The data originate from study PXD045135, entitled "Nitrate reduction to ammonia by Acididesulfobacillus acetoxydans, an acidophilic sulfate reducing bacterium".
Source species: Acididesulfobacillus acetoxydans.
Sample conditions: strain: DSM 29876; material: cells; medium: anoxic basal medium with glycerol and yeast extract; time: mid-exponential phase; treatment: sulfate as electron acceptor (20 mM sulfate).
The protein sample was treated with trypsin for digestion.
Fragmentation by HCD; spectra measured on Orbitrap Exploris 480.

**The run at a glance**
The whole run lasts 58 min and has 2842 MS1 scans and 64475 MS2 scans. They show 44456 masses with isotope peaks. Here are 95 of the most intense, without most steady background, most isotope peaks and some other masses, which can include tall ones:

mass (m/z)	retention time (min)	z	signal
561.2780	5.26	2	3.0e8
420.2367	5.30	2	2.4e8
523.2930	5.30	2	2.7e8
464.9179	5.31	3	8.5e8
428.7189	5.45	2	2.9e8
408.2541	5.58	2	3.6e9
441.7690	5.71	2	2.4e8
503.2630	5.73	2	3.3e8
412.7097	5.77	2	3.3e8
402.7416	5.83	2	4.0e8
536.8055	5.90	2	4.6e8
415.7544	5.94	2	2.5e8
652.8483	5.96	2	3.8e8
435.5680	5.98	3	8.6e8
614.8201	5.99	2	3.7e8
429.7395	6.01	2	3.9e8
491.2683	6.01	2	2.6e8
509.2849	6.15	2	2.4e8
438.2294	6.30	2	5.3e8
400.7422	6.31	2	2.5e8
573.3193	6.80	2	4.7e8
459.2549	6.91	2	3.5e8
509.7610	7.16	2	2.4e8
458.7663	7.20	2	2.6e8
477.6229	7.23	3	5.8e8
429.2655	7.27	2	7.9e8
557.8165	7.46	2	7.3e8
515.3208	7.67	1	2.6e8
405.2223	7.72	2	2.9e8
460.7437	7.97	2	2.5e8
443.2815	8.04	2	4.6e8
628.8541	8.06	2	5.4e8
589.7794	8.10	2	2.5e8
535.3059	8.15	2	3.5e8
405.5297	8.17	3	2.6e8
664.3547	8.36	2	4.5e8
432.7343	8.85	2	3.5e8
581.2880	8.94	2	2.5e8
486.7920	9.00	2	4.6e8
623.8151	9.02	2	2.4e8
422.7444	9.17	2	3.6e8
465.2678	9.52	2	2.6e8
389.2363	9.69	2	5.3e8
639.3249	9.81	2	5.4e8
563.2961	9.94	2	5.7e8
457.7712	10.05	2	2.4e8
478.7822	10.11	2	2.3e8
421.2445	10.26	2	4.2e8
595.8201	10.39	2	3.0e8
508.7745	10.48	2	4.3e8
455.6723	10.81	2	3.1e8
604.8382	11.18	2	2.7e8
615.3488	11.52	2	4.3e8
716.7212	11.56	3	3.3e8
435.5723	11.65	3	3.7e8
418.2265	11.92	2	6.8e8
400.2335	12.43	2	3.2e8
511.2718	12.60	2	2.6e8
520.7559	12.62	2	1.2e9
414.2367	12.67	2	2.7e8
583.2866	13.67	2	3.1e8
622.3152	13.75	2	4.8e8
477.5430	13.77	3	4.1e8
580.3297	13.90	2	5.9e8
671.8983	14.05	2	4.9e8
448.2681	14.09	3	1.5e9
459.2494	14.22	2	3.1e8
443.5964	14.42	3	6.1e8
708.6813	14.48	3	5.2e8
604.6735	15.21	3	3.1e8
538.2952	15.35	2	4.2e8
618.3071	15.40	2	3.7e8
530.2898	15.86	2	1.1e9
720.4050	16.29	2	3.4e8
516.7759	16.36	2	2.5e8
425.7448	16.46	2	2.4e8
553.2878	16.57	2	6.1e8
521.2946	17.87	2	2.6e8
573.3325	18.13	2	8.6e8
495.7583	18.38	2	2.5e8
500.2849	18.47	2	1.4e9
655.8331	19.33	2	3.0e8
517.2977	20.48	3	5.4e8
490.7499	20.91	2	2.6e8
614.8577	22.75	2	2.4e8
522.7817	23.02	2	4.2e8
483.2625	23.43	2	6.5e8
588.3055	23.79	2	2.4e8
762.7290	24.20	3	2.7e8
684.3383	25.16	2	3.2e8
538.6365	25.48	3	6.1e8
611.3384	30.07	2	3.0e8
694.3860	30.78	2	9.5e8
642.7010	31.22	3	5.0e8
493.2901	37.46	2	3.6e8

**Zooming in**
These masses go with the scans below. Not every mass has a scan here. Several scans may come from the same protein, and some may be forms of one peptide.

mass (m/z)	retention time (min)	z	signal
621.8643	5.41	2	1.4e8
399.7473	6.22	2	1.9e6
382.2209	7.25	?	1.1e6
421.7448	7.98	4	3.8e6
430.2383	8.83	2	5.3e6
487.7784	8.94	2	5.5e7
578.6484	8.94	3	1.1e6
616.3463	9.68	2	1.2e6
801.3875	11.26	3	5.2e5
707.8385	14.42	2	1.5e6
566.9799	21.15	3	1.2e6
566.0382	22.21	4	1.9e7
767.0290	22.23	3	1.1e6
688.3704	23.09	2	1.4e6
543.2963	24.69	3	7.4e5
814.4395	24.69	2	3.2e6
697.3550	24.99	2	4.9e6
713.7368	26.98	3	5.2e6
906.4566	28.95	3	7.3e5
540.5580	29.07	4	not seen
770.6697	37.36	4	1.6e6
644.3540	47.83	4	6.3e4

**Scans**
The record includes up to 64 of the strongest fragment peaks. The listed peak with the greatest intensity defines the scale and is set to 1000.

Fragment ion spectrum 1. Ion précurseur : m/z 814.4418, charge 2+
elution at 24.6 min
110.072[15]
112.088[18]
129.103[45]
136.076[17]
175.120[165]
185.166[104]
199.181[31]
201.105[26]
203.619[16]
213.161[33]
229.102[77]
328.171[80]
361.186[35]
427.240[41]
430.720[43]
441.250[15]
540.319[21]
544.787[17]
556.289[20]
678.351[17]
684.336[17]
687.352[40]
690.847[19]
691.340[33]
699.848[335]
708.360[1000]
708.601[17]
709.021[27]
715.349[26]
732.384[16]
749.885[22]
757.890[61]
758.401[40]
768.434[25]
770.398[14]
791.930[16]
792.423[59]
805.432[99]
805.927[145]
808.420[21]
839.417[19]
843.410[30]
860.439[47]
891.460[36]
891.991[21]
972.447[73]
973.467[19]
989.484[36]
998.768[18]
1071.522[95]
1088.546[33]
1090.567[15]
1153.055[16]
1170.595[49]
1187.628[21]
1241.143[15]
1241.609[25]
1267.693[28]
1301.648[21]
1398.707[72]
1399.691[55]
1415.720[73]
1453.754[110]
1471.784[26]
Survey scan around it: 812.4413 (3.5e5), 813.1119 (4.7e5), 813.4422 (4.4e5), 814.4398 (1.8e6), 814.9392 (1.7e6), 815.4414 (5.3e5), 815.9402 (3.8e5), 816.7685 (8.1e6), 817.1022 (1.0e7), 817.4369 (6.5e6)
Proposed peptide: LVPMVVEQTNRGER (prob. 0.99)
Peak assignments:
mz,ion
175.120,y1
361.186,y3
732.384,y6
860.439,y7
430.720,y7++
989.484,y8
1088.546,y9
544.787,y9++
1187.628,y10
1415.720,y12
708.360,y12++
757.890,y13++
213.161,b2
441.250,b4
540.319,b5
768.434,b7
1267.693,b11
1453.754,b13
715.349,y6-NH3
843.410,y7-NH3
972.447,y8-NH3
1071.522,y9-NH3
1170.595,y10-NH3
1301.648,y11-NH3
1398.707,y12-NH3
699.848,y12-NH3++
185.166,a2
805.432,precursor-H2O++
805.927,precursor-NH3++
201.105,int. PM-CO
229.102,int. PM
328.171,int. VPM
427.240,int. VPMV
112.088,imm(R-NH3)

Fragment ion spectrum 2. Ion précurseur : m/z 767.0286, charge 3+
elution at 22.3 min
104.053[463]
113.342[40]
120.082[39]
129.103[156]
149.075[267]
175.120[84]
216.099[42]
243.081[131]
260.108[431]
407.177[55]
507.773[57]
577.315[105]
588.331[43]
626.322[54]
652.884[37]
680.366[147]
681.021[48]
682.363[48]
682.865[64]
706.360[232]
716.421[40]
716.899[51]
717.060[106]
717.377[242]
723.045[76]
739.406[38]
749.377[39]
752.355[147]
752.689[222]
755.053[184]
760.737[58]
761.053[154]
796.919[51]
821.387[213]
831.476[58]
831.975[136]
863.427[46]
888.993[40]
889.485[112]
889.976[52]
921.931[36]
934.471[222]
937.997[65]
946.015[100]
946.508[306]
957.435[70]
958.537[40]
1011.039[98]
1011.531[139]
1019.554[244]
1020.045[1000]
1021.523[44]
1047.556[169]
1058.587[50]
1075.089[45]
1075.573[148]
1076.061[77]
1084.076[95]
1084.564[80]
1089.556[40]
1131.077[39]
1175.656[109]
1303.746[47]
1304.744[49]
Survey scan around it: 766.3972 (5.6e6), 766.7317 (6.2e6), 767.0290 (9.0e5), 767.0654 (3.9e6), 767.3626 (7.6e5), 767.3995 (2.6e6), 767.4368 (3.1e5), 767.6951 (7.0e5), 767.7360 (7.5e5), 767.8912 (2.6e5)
Proposed peptide: TGGAVATAFDQIDKAPEERER with a calcium ion in place of two protons (+37.947 Da); the site is not settled (prob. 0.40)
Peak assignments:
mz,ion
175.120,y1
507.773,y8++
921.931,y15++
957.435,y16++
216.099,b3
120.082,imm(F)

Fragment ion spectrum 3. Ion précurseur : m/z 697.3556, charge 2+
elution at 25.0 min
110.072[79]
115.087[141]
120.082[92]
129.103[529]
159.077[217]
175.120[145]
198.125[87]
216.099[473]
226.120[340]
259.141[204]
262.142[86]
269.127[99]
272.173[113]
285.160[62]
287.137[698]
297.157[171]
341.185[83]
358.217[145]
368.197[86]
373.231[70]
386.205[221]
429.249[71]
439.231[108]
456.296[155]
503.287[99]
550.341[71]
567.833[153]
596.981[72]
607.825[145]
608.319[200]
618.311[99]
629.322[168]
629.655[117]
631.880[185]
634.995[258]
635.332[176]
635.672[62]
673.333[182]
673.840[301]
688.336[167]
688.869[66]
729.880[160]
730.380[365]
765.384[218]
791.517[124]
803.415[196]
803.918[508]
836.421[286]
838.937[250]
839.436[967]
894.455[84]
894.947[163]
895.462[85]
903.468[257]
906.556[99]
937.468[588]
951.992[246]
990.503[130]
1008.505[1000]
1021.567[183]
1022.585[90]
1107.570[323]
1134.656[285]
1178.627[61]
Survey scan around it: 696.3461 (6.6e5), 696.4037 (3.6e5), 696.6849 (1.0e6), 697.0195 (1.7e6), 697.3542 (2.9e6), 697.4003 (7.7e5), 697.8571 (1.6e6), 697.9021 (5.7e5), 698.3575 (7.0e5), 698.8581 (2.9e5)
Proposed peptide: TGGAVATAFDQIDK (prob. 0.99)
Peak assignments:
mz,ion
262.142,y2
503.287,y4
618.311,y5
765.384,y6
836.421,y7
937.468,y8
1008.505,y9
1107.570,y10
1178.627,y11
159.077,b2
216.099,b3
287.137,b4
386.205,b5
629.322,b8
129.103,y1-H2O
990.503,y9-H2O
269.127,b4-H2O
368.197,b5-H2O
439.231,b6-H2O
259.141,a4
120.082,imm(F)
Looks chimeric with: MKLDDKLYLVR/2 at m/z 697.40, with y1 175.120, b3 373.231, y4 550.341, y6 791.517, y8 1021.567, y9 1134.656

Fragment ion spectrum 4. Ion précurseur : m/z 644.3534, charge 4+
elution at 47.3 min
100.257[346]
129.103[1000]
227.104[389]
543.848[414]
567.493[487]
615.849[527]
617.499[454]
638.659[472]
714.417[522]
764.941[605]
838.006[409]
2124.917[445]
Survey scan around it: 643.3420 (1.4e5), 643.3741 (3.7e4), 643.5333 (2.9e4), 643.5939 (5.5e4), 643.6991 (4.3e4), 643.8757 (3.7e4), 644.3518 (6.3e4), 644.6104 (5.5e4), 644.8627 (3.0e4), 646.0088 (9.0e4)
Proposed peptide: KFLVPEMNSGQLVGEVERIFGPK (prob. 0.60)
Peak assignments:
mz,ion
615.849,y11++
764.941,y14++
714.417,b6
129.103,y1-H2O

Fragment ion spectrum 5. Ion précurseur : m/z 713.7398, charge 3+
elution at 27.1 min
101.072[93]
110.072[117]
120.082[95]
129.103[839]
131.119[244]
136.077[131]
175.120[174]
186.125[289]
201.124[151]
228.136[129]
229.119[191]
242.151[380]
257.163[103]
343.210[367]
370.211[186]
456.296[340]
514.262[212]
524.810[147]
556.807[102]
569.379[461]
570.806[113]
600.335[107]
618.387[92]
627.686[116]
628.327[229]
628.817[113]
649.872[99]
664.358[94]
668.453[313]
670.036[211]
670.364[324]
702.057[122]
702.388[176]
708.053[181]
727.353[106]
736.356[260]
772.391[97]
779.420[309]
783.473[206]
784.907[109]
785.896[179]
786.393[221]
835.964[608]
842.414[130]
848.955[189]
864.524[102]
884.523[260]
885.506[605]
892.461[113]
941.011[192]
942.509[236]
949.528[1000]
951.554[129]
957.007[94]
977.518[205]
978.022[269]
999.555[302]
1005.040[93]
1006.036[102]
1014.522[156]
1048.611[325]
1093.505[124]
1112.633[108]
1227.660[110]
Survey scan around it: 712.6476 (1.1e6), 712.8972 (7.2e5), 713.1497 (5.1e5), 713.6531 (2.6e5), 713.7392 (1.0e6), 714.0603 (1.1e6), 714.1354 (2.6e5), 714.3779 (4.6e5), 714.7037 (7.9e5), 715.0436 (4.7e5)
Proposed peptide: LQQVLQMVKDRIQQQQR (prob. 0.90)
Peak assignments:
mz,ion
175.120,y1
600.335,y9++
649.872,y10++
779.420,y12++
835.964,y13++
885.506,y14++
949.528,y15++
242.151,b2
370.211,b3
941.011,y15-NH3++
1005.040,y16-NH3++
708.053,precursor-NH3+++
101.072,imm(Q)
Looks chimeric with: GKAWKFGHDIDTDVIIPAR/3 at m/z 713.72, with b2 186.125, b3 257.163, y3 343.210, y4 456.296, y5 569.379, y6 668.453, y7 783.473, y8 884.523, y9 999.555, y10 1112.633, y11 1227.660

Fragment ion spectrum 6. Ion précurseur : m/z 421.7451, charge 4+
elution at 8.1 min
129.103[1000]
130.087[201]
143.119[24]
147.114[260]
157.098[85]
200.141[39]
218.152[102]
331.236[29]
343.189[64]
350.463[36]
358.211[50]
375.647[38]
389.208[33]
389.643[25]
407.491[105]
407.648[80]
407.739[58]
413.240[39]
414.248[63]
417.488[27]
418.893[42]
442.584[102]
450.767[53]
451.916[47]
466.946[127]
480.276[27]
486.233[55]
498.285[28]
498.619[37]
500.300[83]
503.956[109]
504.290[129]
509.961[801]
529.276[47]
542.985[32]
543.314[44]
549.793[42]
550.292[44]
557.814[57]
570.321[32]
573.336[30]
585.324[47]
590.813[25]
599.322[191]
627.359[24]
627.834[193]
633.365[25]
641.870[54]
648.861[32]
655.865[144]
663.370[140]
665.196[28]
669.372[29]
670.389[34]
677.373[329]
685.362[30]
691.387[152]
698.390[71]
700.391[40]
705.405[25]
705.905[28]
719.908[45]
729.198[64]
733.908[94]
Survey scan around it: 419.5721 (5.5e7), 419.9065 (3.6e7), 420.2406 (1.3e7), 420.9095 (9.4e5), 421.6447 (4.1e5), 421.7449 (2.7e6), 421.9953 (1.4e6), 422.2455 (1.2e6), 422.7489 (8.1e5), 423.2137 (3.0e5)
Proposed peptide: GVERKDVERGQVLAK (prob. 0.99)
Peak assignments:
mz,ion
147.114,y1
218.152,y2
331.236,y3
450.767,y8++
500.300,y9++
557.814,y10++
466.946,y12+++
350.463,y12++++
509.961,y13+++
542.985,y14+++
407.491,y14++++
157.098,b2
685.362,b6
343.189,b6++
627.834,b11++
418.893,b11+++
677.373,b12++
451.916,b12+++
733.908,b13++
130.087,y1-NH3
200.141,y2-H2O
129.103,a2
417.488,precursor-NH3++++
414.248,int. ERK
529.276,int. ERKD
407.739,y14++++ isotope

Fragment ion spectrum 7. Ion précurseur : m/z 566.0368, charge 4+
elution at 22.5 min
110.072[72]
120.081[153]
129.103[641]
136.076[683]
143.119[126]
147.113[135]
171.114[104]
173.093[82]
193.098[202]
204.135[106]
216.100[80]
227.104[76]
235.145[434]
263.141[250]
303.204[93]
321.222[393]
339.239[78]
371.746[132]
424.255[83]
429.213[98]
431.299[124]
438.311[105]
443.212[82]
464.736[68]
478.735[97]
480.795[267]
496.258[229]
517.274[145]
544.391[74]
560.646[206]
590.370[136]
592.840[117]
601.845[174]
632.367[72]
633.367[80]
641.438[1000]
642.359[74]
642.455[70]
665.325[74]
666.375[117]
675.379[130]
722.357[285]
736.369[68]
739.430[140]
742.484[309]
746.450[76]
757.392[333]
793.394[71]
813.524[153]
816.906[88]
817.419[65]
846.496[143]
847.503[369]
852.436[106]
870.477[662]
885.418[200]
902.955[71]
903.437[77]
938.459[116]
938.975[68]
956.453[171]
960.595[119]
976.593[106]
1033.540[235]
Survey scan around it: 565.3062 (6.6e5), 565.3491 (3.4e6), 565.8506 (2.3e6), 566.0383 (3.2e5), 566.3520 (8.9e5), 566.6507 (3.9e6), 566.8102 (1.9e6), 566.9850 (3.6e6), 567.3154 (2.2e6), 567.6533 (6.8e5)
Proposed peptide: TGGAVATAFDQIDKAPEERER (prob. 0.90)
Peak assignments:
mz,ion
816.906,y13++
852.436,y14++
902.955,y15++
938.459,y16++
216.100,b3
120.081,imm(F)
Looks chimeric with: GYKFPEYATPIKVGK/3 at m/z 566.65, with y1 147.113, y2 204.135, y3 303.204, y4 431.299, b4 496.258, y6 641.438, b6 722.357, y7 742.484, y8 813.524, b7 885.418, b8 956.453, y9 976.593

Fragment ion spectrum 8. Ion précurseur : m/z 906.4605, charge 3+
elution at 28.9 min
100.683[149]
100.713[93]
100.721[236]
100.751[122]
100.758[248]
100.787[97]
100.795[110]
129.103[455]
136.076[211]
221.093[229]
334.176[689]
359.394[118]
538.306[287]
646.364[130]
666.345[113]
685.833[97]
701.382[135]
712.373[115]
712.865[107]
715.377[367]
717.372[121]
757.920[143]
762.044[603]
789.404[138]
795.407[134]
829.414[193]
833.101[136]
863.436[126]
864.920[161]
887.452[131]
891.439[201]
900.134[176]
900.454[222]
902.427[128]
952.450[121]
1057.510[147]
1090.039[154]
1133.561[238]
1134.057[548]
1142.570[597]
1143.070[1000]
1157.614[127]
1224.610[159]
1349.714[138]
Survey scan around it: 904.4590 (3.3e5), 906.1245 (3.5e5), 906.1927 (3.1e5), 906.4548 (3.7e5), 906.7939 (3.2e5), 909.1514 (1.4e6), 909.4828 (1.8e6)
Proposed peptide: GYLVPMVVEQTNRGERAYDIYSR at M+1 (prob. 0.60)
Peak assignments:
mz,ion
538.306,y4
864.920,y14++
1142.570,y19++
221.093,b2
334.176,b3
1090.039,b19++
1133.561,y19-H2O++
1134.057,y19-NH3++
900.134,precursor-H2O+++
900.454,precursor-NH3+++
136.076,imm(Y)
1143.070,y19++ isotope

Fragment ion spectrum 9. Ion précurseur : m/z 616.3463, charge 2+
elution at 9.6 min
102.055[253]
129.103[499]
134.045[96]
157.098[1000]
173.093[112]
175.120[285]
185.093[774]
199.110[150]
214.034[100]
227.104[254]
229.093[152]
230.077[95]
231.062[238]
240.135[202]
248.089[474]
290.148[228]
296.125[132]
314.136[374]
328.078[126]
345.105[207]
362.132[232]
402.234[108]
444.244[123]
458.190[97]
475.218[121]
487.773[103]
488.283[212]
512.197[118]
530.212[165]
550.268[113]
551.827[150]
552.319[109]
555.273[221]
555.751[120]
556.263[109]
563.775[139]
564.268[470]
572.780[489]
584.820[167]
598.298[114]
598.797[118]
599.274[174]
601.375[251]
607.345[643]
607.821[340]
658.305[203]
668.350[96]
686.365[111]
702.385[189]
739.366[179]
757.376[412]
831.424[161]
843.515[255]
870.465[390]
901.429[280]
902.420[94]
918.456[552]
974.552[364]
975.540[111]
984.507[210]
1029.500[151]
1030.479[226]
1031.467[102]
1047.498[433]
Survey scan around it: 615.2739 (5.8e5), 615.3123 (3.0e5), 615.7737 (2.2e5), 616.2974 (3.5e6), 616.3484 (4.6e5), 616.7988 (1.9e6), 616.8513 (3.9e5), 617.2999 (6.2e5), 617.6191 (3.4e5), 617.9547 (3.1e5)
Proposed peptide: EKMNKILAER (prob. 0.99)
Peak assignments:
mz,ion
175.120,y1
488.283,y4
601.375,y5
843.515,y7
974.552,y8
487.773,y8++
551.827,y9++
240.135,b2-H2O
102.055,a1
607.345,precursor-H2O++
607.821,precursor-NH3++
Looks chimeric with: SPESEKVLNND/2 at m/z 616.30, with y1 134.045, b2 185.093, y2 248.089, b3 314.136, y3 362.132, y4 475.218, b5 530.212, b6 658.305, y6 702.385, b7 757.376, y7 831.424, b8 870.465, y8 918.456, b9 984.507, y9 1047.498

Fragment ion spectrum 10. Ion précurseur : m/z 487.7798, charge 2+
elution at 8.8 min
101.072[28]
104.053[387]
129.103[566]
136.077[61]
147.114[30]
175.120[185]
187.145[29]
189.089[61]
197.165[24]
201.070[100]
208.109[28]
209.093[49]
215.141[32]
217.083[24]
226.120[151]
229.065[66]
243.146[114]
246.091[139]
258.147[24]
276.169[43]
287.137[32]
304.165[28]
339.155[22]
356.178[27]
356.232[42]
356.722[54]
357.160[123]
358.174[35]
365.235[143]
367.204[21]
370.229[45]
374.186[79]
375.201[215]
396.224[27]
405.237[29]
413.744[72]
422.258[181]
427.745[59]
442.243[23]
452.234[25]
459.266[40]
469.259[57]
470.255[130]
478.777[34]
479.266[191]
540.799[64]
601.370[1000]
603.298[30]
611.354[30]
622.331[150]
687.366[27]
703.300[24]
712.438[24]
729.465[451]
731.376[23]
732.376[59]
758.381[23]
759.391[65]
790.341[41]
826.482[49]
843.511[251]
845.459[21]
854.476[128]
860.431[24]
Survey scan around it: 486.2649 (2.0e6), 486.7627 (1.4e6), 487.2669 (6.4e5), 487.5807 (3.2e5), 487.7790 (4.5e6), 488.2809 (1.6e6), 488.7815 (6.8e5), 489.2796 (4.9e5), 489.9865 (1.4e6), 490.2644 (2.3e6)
Against scan 9, the neutral mass is about 257.13 Da lighter. Recurring here: that scan's y1, y5 and y7.
Proposed peptide: MNKILAER (prob. 0.99)
Peak assignments:
mz,ion
175.120,y1
304.165,y2
375.201,y3
601.370,y5
729.465,y6
365.235,y6++
843.511,y7
422.258,y7++
246.091,b2
374.186,b3
287.137,y2-NH3
358.174,y3-NH3
712.438,y6-NH3
356.232,y6-H2O++
356.722,y6-NH3++
826.482,y7-NH3
413.744,y7-NH3++
229.065,b2-NH3
356.178,b3-H2O
357.160,b3-NH3
469.259,b4-H2O
478.777,precursor-H2O++
479.266,precursor-NH3++
243.146,int. NK
104.053,imm(M)

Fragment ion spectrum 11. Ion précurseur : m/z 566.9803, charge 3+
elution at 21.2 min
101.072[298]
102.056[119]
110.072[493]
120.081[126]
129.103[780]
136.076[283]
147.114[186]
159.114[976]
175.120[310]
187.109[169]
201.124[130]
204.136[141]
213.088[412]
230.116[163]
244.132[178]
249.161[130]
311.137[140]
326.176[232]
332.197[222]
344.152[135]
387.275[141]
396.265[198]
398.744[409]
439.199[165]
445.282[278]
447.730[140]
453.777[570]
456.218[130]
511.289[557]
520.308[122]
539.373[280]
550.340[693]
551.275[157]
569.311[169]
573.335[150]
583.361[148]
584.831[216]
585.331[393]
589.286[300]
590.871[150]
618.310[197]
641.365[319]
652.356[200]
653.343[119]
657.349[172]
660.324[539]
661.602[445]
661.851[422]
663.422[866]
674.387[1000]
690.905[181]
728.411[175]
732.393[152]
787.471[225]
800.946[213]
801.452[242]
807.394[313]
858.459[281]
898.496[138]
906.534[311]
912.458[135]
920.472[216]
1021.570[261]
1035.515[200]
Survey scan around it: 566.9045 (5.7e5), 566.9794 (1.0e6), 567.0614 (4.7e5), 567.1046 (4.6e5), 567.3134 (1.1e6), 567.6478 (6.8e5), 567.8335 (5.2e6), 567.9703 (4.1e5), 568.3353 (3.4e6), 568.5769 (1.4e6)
Proposed peptide: QAQQLTNQITQLQGK (prob. 0.99)
Peak assignments:
mz,ion
147.114,y1
204.136,y2
332.197,y3
445.282,y4
573.335,y5
674.387,y6
787.471,y7
456.218,b4
569.311,b5
912.458,b8
129.103,y1-H2O
187.109,y2-NH3
657.349,y6-NH3
898.496,y8-NH3
311.137,b3-NH3
439.199,b4-NH3
652.356,b6-H2O
101.072,a1
Looks chimeric with: LDDKLYLVR/2 at m/z 567.83, with y1 175.120, y3 387.275, y4 550.340, b5 585.331, y5 663.422, y8 1021.570

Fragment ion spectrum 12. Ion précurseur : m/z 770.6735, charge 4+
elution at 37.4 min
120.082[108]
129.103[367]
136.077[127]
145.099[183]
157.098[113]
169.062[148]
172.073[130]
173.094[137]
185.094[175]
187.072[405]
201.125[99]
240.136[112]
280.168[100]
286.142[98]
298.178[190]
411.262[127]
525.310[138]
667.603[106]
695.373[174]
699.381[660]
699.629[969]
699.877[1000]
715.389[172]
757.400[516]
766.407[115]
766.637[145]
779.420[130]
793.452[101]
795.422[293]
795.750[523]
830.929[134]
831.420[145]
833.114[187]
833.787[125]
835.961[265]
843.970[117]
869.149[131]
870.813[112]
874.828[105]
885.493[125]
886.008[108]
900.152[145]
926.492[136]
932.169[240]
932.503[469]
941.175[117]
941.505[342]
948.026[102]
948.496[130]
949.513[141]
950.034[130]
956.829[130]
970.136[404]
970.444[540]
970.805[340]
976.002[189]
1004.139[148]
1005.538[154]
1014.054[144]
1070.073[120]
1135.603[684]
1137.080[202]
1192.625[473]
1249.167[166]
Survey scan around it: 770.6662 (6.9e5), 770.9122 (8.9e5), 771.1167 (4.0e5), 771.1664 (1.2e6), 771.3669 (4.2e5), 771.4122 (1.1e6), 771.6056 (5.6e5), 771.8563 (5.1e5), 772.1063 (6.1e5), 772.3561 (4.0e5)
Relative to scan 5, this peptide measures about 940.47 Da heavier. Shared peaks include that scan's y12++, y13++, y14++ and y15++.
Proposed peptide: NGSAQQVQKLQQVLQMVKDRIQQQQR (prob. 0.90)
Peak assignments:
mz,ion
715.389,y11++
779.420,y12++
835.961,y13++
885.493,y14++
949.513,y15++
874.828,y21+++
172.073,b2
926.492,b24+++
932.503,b17-NH3++
766.407,precursor-NH3++++

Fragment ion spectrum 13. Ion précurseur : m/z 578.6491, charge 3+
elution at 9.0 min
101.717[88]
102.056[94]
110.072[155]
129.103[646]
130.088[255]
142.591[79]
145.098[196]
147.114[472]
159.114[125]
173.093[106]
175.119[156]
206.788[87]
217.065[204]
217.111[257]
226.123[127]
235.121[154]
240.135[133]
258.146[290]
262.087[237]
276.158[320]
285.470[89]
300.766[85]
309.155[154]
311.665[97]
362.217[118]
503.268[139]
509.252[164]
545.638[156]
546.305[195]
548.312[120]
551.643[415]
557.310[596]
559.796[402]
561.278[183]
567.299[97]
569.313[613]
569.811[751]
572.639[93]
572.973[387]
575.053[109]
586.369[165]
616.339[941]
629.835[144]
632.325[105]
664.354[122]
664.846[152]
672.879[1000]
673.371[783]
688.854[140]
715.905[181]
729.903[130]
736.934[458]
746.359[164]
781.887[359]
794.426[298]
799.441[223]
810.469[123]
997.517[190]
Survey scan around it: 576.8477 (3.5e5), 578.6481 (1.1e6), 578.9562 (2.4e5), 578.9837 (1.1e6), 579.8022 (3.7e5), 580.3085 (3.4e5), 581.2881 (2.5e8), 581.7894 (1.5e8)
Proposed peptide: M[Oxidation]NKILAERTGQSIEK (prob. 0.99)
Peak assignments:
mz,ion
147.114,y1
276.158,y2
559.796,y10++
616.339,y11++
672.879,y12++
736.934,y13++
262.087,b2
503.268,b4
629.835,b11++
729.903,b13++
794.426,b14++
129.103,y1-H2O
130.088,y1-NH3
258.146,y2-H2O
664.354,b12-H2O++
664.846,b12-NH3++
572.639,precursor-H2O+++
572.973,precursor-NH3+++
102.056,imm(E)

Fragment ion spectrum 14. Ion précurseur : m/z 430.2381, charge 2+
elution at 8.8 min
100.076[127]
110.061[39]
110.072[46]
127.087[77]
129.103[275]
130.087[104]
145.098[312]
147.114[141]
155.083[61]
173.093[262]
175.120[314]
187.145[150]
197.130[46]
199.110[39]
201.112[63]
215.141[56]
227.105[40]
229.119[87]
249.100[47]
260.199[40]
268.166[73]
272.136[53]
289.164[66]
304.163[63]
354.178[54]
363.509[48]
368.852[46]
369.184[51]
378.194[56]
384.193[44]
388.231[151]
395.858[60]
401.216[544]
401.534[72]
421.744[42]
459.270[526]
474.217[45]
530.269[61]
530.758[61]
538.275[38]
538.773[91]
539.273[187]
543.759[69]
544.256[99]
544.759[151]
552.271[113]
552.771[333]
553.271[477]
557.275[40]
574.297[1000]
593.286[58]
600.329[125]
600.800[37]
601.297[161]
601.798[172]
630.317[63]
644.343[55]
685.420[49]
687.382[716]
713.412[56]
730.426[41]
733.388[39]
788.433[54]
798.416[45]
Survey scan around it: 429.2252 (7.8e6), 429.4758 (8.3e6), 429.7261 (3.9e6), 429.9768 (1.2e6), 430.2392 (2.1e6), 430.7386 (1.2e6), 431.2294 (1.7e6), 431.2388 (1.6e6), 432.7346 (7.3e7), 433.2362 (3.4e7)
Proposed peptide: ATLDAVNR (prob. 0.99)
Peak assignments:
mz,ion
175.120,y1
289.164,y2
388.231,y3
459.270,y4
574.297,y5
687.382,y6
788.433,y7
173.093,b2
272.136,y2-NH3
557.275,y5-NH3
155.083,b2-H2O
268.166,b3-H2O
145.098,a2
187.145,int. TL-CO
197.130,int. TL-H2O
215.141,int. TL
229.119,int. LD

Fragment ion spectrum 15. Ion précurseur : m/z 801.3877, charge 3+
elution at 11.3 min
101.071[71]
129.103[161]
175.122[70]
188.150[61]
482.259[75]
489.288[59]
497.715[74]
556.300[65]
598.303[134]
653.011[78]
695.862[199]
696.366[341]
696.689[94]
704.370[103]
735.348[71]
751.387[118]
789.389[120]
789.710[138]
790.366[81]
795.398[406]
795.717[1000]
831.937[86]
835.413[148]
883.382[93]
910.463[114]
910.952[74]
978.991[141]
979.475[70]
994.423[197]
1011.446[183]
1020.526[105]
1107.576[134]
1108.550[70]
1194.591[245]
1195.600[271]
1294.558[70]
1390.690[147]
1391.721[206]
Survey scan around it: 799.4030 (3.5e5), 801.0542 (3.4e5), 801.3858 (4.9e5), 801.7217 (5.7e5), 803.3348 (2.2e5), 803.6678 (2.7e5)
Proposed peptide: QADMHSAAAQPVSSGKMTNNLSR at M+1 (prob. 0.85)
Peak assignments:
mz,ion
175.122,y1
704.370,y6
835.413,y7
482.259,y8++
1020.526,y9
1107.576,y10
1194.591,y11
1390.690,y13
695.862,y13++
795.398,y15++
883.382,b9
1011.446,b10
751.387,y14-NH3++
994.423,b10-NH3
497.715,b10-NH3++
101.071,a1
696.366,y13++ isotope
1195.600,y11 isotope

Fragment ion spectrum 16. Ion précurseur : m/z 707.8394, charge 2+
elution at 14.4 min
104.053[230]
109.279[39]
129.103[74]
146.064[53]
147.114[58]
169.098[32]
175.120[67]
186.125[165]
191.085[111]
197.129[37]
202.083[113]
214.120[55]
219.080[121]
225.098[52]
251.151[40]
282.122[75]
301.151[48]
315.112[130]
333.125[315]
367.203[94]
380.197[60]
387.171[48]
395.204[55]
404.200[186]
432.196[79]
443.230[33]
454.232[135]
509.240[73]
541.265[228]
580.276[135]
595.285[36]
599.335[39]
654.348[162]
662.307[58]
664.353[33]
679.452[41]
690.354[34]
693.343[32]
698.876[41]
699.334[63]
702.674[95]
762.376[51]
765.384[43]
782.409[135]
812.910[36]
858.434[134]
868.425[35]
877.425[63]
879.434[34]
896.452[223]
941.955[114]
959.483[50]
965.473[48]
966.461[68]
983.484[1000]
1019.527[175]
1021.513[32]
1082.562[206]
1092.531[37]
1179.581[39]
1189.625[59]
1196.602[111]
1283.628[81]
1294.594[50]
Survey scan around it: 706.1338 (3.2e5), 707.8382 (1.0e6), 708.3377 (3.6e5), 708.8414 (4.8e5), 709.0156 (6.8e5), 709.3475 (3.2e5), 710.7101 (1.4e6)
Proposed peptide: MSNVSNQLSSGYK (prob. 0.99)
Peak assignments:
mz,ion
147.114,y1
367.203,y3
454.232,y4
541.265,y5
654.348,y6
782.409,y7
896.452,y8
983.484,y9
1082.562,y10
1196.602,y11
1283.628,y12
219.080,b2
333.125,b3
432.196,b4
129.103,y1-H2O
765.384,y7-NH3
879.434,y8-NH3
965.473,y9-H2O
966.461,y9-NH3
1179.581,y11-NH3
315.112,b3-H2O
191.085,a2
404.200,a4
699.334,precursor-NH3++
186.125,int. NV-CO
202.083,int. SN
214.120,int. NV
301.151,int. SNV
443.230,int. SNQL
104.053,imm(M)

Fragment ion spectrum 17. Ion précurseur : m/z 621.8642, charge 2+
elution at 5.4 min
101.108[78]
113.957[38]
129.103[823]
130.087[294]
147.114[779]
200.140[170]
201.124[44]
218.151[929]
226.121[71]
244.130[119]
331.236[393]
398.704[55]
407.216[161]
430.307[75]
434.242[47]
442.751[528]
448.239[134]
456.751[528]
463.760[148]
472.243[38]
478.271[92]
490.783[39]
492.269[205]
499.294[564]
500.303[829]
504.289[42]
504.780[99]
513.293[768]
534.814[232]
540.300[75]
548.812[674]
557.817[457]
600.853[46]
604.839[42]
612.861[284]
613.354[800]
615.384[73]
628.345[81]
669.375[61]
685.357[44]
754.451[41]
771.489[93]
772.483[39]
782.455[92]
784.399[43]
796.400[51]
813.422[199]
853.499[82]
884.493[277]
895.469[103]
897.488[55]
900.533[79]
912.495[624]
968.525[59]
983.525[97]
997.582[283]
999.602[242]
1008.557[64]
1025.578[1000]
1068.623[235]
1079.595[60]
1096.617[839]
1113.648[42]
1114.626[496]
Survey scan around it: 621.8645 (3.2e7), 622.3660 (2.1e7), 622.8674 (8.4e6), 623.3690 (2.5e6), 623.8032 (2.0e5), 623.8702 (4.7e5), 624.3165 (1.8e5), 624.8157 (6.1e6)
Compared with scan 6, this peptide measures about 441.24 Da lighter. Shared peaks include scan 6's y1, y2, y3, y9++ and y10++. Moved by the same mass, divided by the ion's charge: that scan's b6 to 244.130 (b2 here), b11++ to 407.216 (b7++ here), b12++ to 456.751 (b8++ here), b13++ to 513.293 (b9++ here).
Proposed peptide: KDVERGQVLAK (prob. 0.99)
Peak assignments:
mz,ion
147.114,y1
218.151,y2
331.236,y3
430.307,y4
615.384,y6
771.489,y7
900.533,y8
999.602,y9
500.303,y9++
1114.626,y10
557.817,y10++
244.130,b2
472.243,b4
628.345,b5
813.422,b7
407.216,b7++
912.495,b8
456.751,b8++
1025.578,b9
513.293,b9++
1096.617,b10
548.812,b10++
129.103,y1-H2O
130.087,y1-NH3
200.140,y2-H2O
201.124,y2-NH3
226.121,b2-H2O
796.400,b7-NH3
398.704,b7-NH3++
895.469,b8-NH3
448.239,b8-NH3++
1008.557,b9-NH3
504.289,b9-H2O++
504.780,b9-NH3++
1079.595,b10-NH3
540.300,b10-NH3++
101.108,a1
884.493,a8
997.582,a9
1068.623,a10
612.861,precursor-H2O++
613.354,precursor-NH3++

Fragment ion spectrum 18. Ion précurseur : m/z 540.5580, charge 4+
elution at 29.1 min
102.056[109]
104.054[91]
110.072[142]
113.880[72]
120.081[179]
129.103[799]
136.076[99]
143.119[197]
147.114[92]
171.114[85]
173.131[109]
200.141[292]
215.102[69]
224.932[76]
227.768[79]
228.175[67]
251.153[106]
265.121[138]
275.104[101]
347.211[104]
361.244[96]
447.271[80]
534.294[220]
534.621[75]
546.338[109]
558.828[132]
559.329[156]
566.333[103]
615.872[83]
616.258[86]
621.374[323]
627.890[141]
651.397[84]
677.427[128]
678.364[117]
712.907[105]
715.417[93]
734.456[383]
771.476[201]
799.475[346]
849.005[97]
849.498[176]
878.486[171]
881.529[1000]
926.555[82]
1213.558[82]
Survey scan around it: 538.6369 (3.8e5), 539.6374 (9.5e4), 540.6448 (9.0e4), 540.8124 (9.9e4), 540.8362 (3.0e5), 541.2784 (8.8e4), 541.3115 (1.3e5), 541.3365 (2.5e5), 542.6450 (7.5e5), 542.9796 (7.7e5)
Proposed peptide: EYGLVDEVIEKIPVKDGKK (prob. 0.90)
Peak assignments:
mz,ion
147.114,y1
771.476,y7
627.890,y11++
677.427,y12++
799.475,y14++
849.005,y15++
566.333,y15+++
129.103,y1-H2O
275.104,b2-H2O
102.056,a1
265.121,a2
136.076,imm(Y)
Looks chimeric with: AKFLFVLSR/2 at m/z 540.84, with b2 200.141, b3 347.211, y5 621.374, y6 734.456, y7 881.529

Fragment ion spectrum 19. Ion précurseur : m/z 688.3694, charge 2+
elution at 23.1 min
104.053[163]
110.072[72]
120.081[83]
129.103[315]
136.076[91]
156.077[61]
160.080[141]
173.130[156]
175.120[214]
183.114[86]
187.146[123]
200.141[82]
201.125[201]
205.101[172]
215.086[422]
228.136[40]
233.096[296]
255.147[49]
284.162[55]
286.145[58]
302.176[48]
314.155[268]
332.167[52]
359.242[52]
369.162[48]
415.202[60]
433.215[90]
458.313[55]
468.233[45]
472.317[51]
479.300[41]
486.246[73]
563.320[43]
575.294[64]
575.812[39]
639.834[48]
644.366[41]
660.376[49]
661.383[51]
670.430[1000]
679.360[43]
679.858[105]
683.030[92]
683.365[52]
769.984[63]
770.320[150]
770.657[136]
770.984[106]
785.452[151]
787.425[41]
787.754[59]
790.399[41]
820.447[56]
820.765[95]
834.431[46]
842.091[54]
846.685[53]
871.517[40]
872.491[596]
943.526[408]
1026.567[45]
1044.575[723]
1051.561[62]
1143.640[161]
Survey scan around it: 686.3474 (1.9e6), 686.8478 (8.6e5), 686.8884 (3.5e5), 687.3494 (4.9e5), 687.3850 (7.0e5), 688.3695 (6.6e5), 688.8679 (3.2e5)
Proposed peptide: MTVTASDPTLLAR (prob. 0.99)
Peak assignments:
mz,ion
175.120,y1
359.242,y3
670.430,y6
785.452,y7
872.491,y8
943.526,y9
1044.575,y10
1143.640,y11
233.096,b2
332.167,b3
433.215,b4
1026.567,y10-H2O
563.320,y11-H2O++
215.086,b2-H2O
314.155,b3-H2O
415.202,b4-H2O
486.246,b5-H2O
205.101,a2
679.360,precursor-H2O++
679.858,precursor-NH3++
173.130,int. TV-CO
183.114,int. TV-H2O
201.125,int. TV
104.053,imm(M)

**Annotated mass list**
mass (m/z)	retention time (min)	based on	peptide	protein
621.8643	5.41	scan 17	KDVERGQVLAK	tuf
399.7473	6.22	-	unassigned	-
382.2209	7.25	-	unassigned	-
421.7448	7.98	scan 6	GVERKDVERGQVLAK	tuf
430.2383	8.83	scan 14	ATLDAVNR	Uncharacterized protein (A0A8S0WKQ0)
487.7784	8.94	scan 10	MNKILAER	clpP
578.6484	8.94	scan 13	M[Oxidation]NKILAERTGQSIEK	clpP
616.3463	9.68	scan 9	EKMNKILAER	clpP
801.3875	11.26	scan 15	QADMHSAAAQPVSSGKMTNNLSR at M+1	FlxA-like protein (A0A8S0Y4X2)
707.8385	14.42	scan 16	MSNVSNQLSSGYK	Flagellin (A0A8S0Y4S5)
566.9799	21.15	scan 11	QAQQLTNQITQLQGK	FlxA-like protein (A0A8S0Y4X2)
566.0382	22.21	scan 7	TGGAVATAFDQIDKAPEERER	tuf
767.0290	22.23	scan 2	TGGAVATAFDQIDKAPEERER and a calcium ion in place of two protons (+37.947 Da), position not fixed by the fragments (only a guess)	tuf, if the peptide is right
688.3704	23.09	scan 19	MTVTASDPTLLAR	FlxA-like protein (A0A8S0Y4X2)
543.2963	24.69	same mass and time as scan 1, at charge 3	LVPMVVEQTNRGER	clpP
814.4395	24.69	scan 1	LVPMVVEQTNRGER	clpP
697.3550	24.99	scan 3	TGGAVATAFDQIDK	tuf
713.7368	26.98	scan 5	LQQVLQMVKDRIQQQQR	FlxA-like protein (A0A8S0Y4X2)
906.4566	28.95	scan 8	GYLVPMVVEQTNRGERAYDIYSR at M+1 (uncertain)	clpP, if the peptide is right
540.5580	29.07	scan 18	EYGLVDEVIEKIPVKDGKK	clpP
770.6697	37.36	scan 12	NGSAQQVQKLQQVLQMVKDRIQQQQR	FlxA-like protein (A0A8S0Y4X2)
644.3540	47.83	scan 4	KFLVPEMNSGQLVGEVERIFGPK (uncertain)	2-oxoglutarate synthase subunit KorA (A0A8S0W394), if the peptide is right

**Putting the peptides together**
- Scans 1, 9, 10, 13 and 18: 5 peptides of ATP-dependent Clp protease proteolytic subunit (clpP, A0A8S0WKV6). These scans cover residues 4-17, 152-168 and 186-204 of its 206 residues. Scan 8 may belong here too.
- Scans 3, 6, 7 and 17: 4 peptides of Elongation factor Tu (tuf, A0A8S0W6T7). These scans cover residues 39-59 and 287-301 of its 400 residues. Scan 2 may belong here too.
- Scans 5, 11, 12, 15 and 19: 5 peptides of FlxA-like protein (DEACI_2792, A0A8S0Y4X2). These scans cover residues 27-80 and 86-108 of its 114 residues.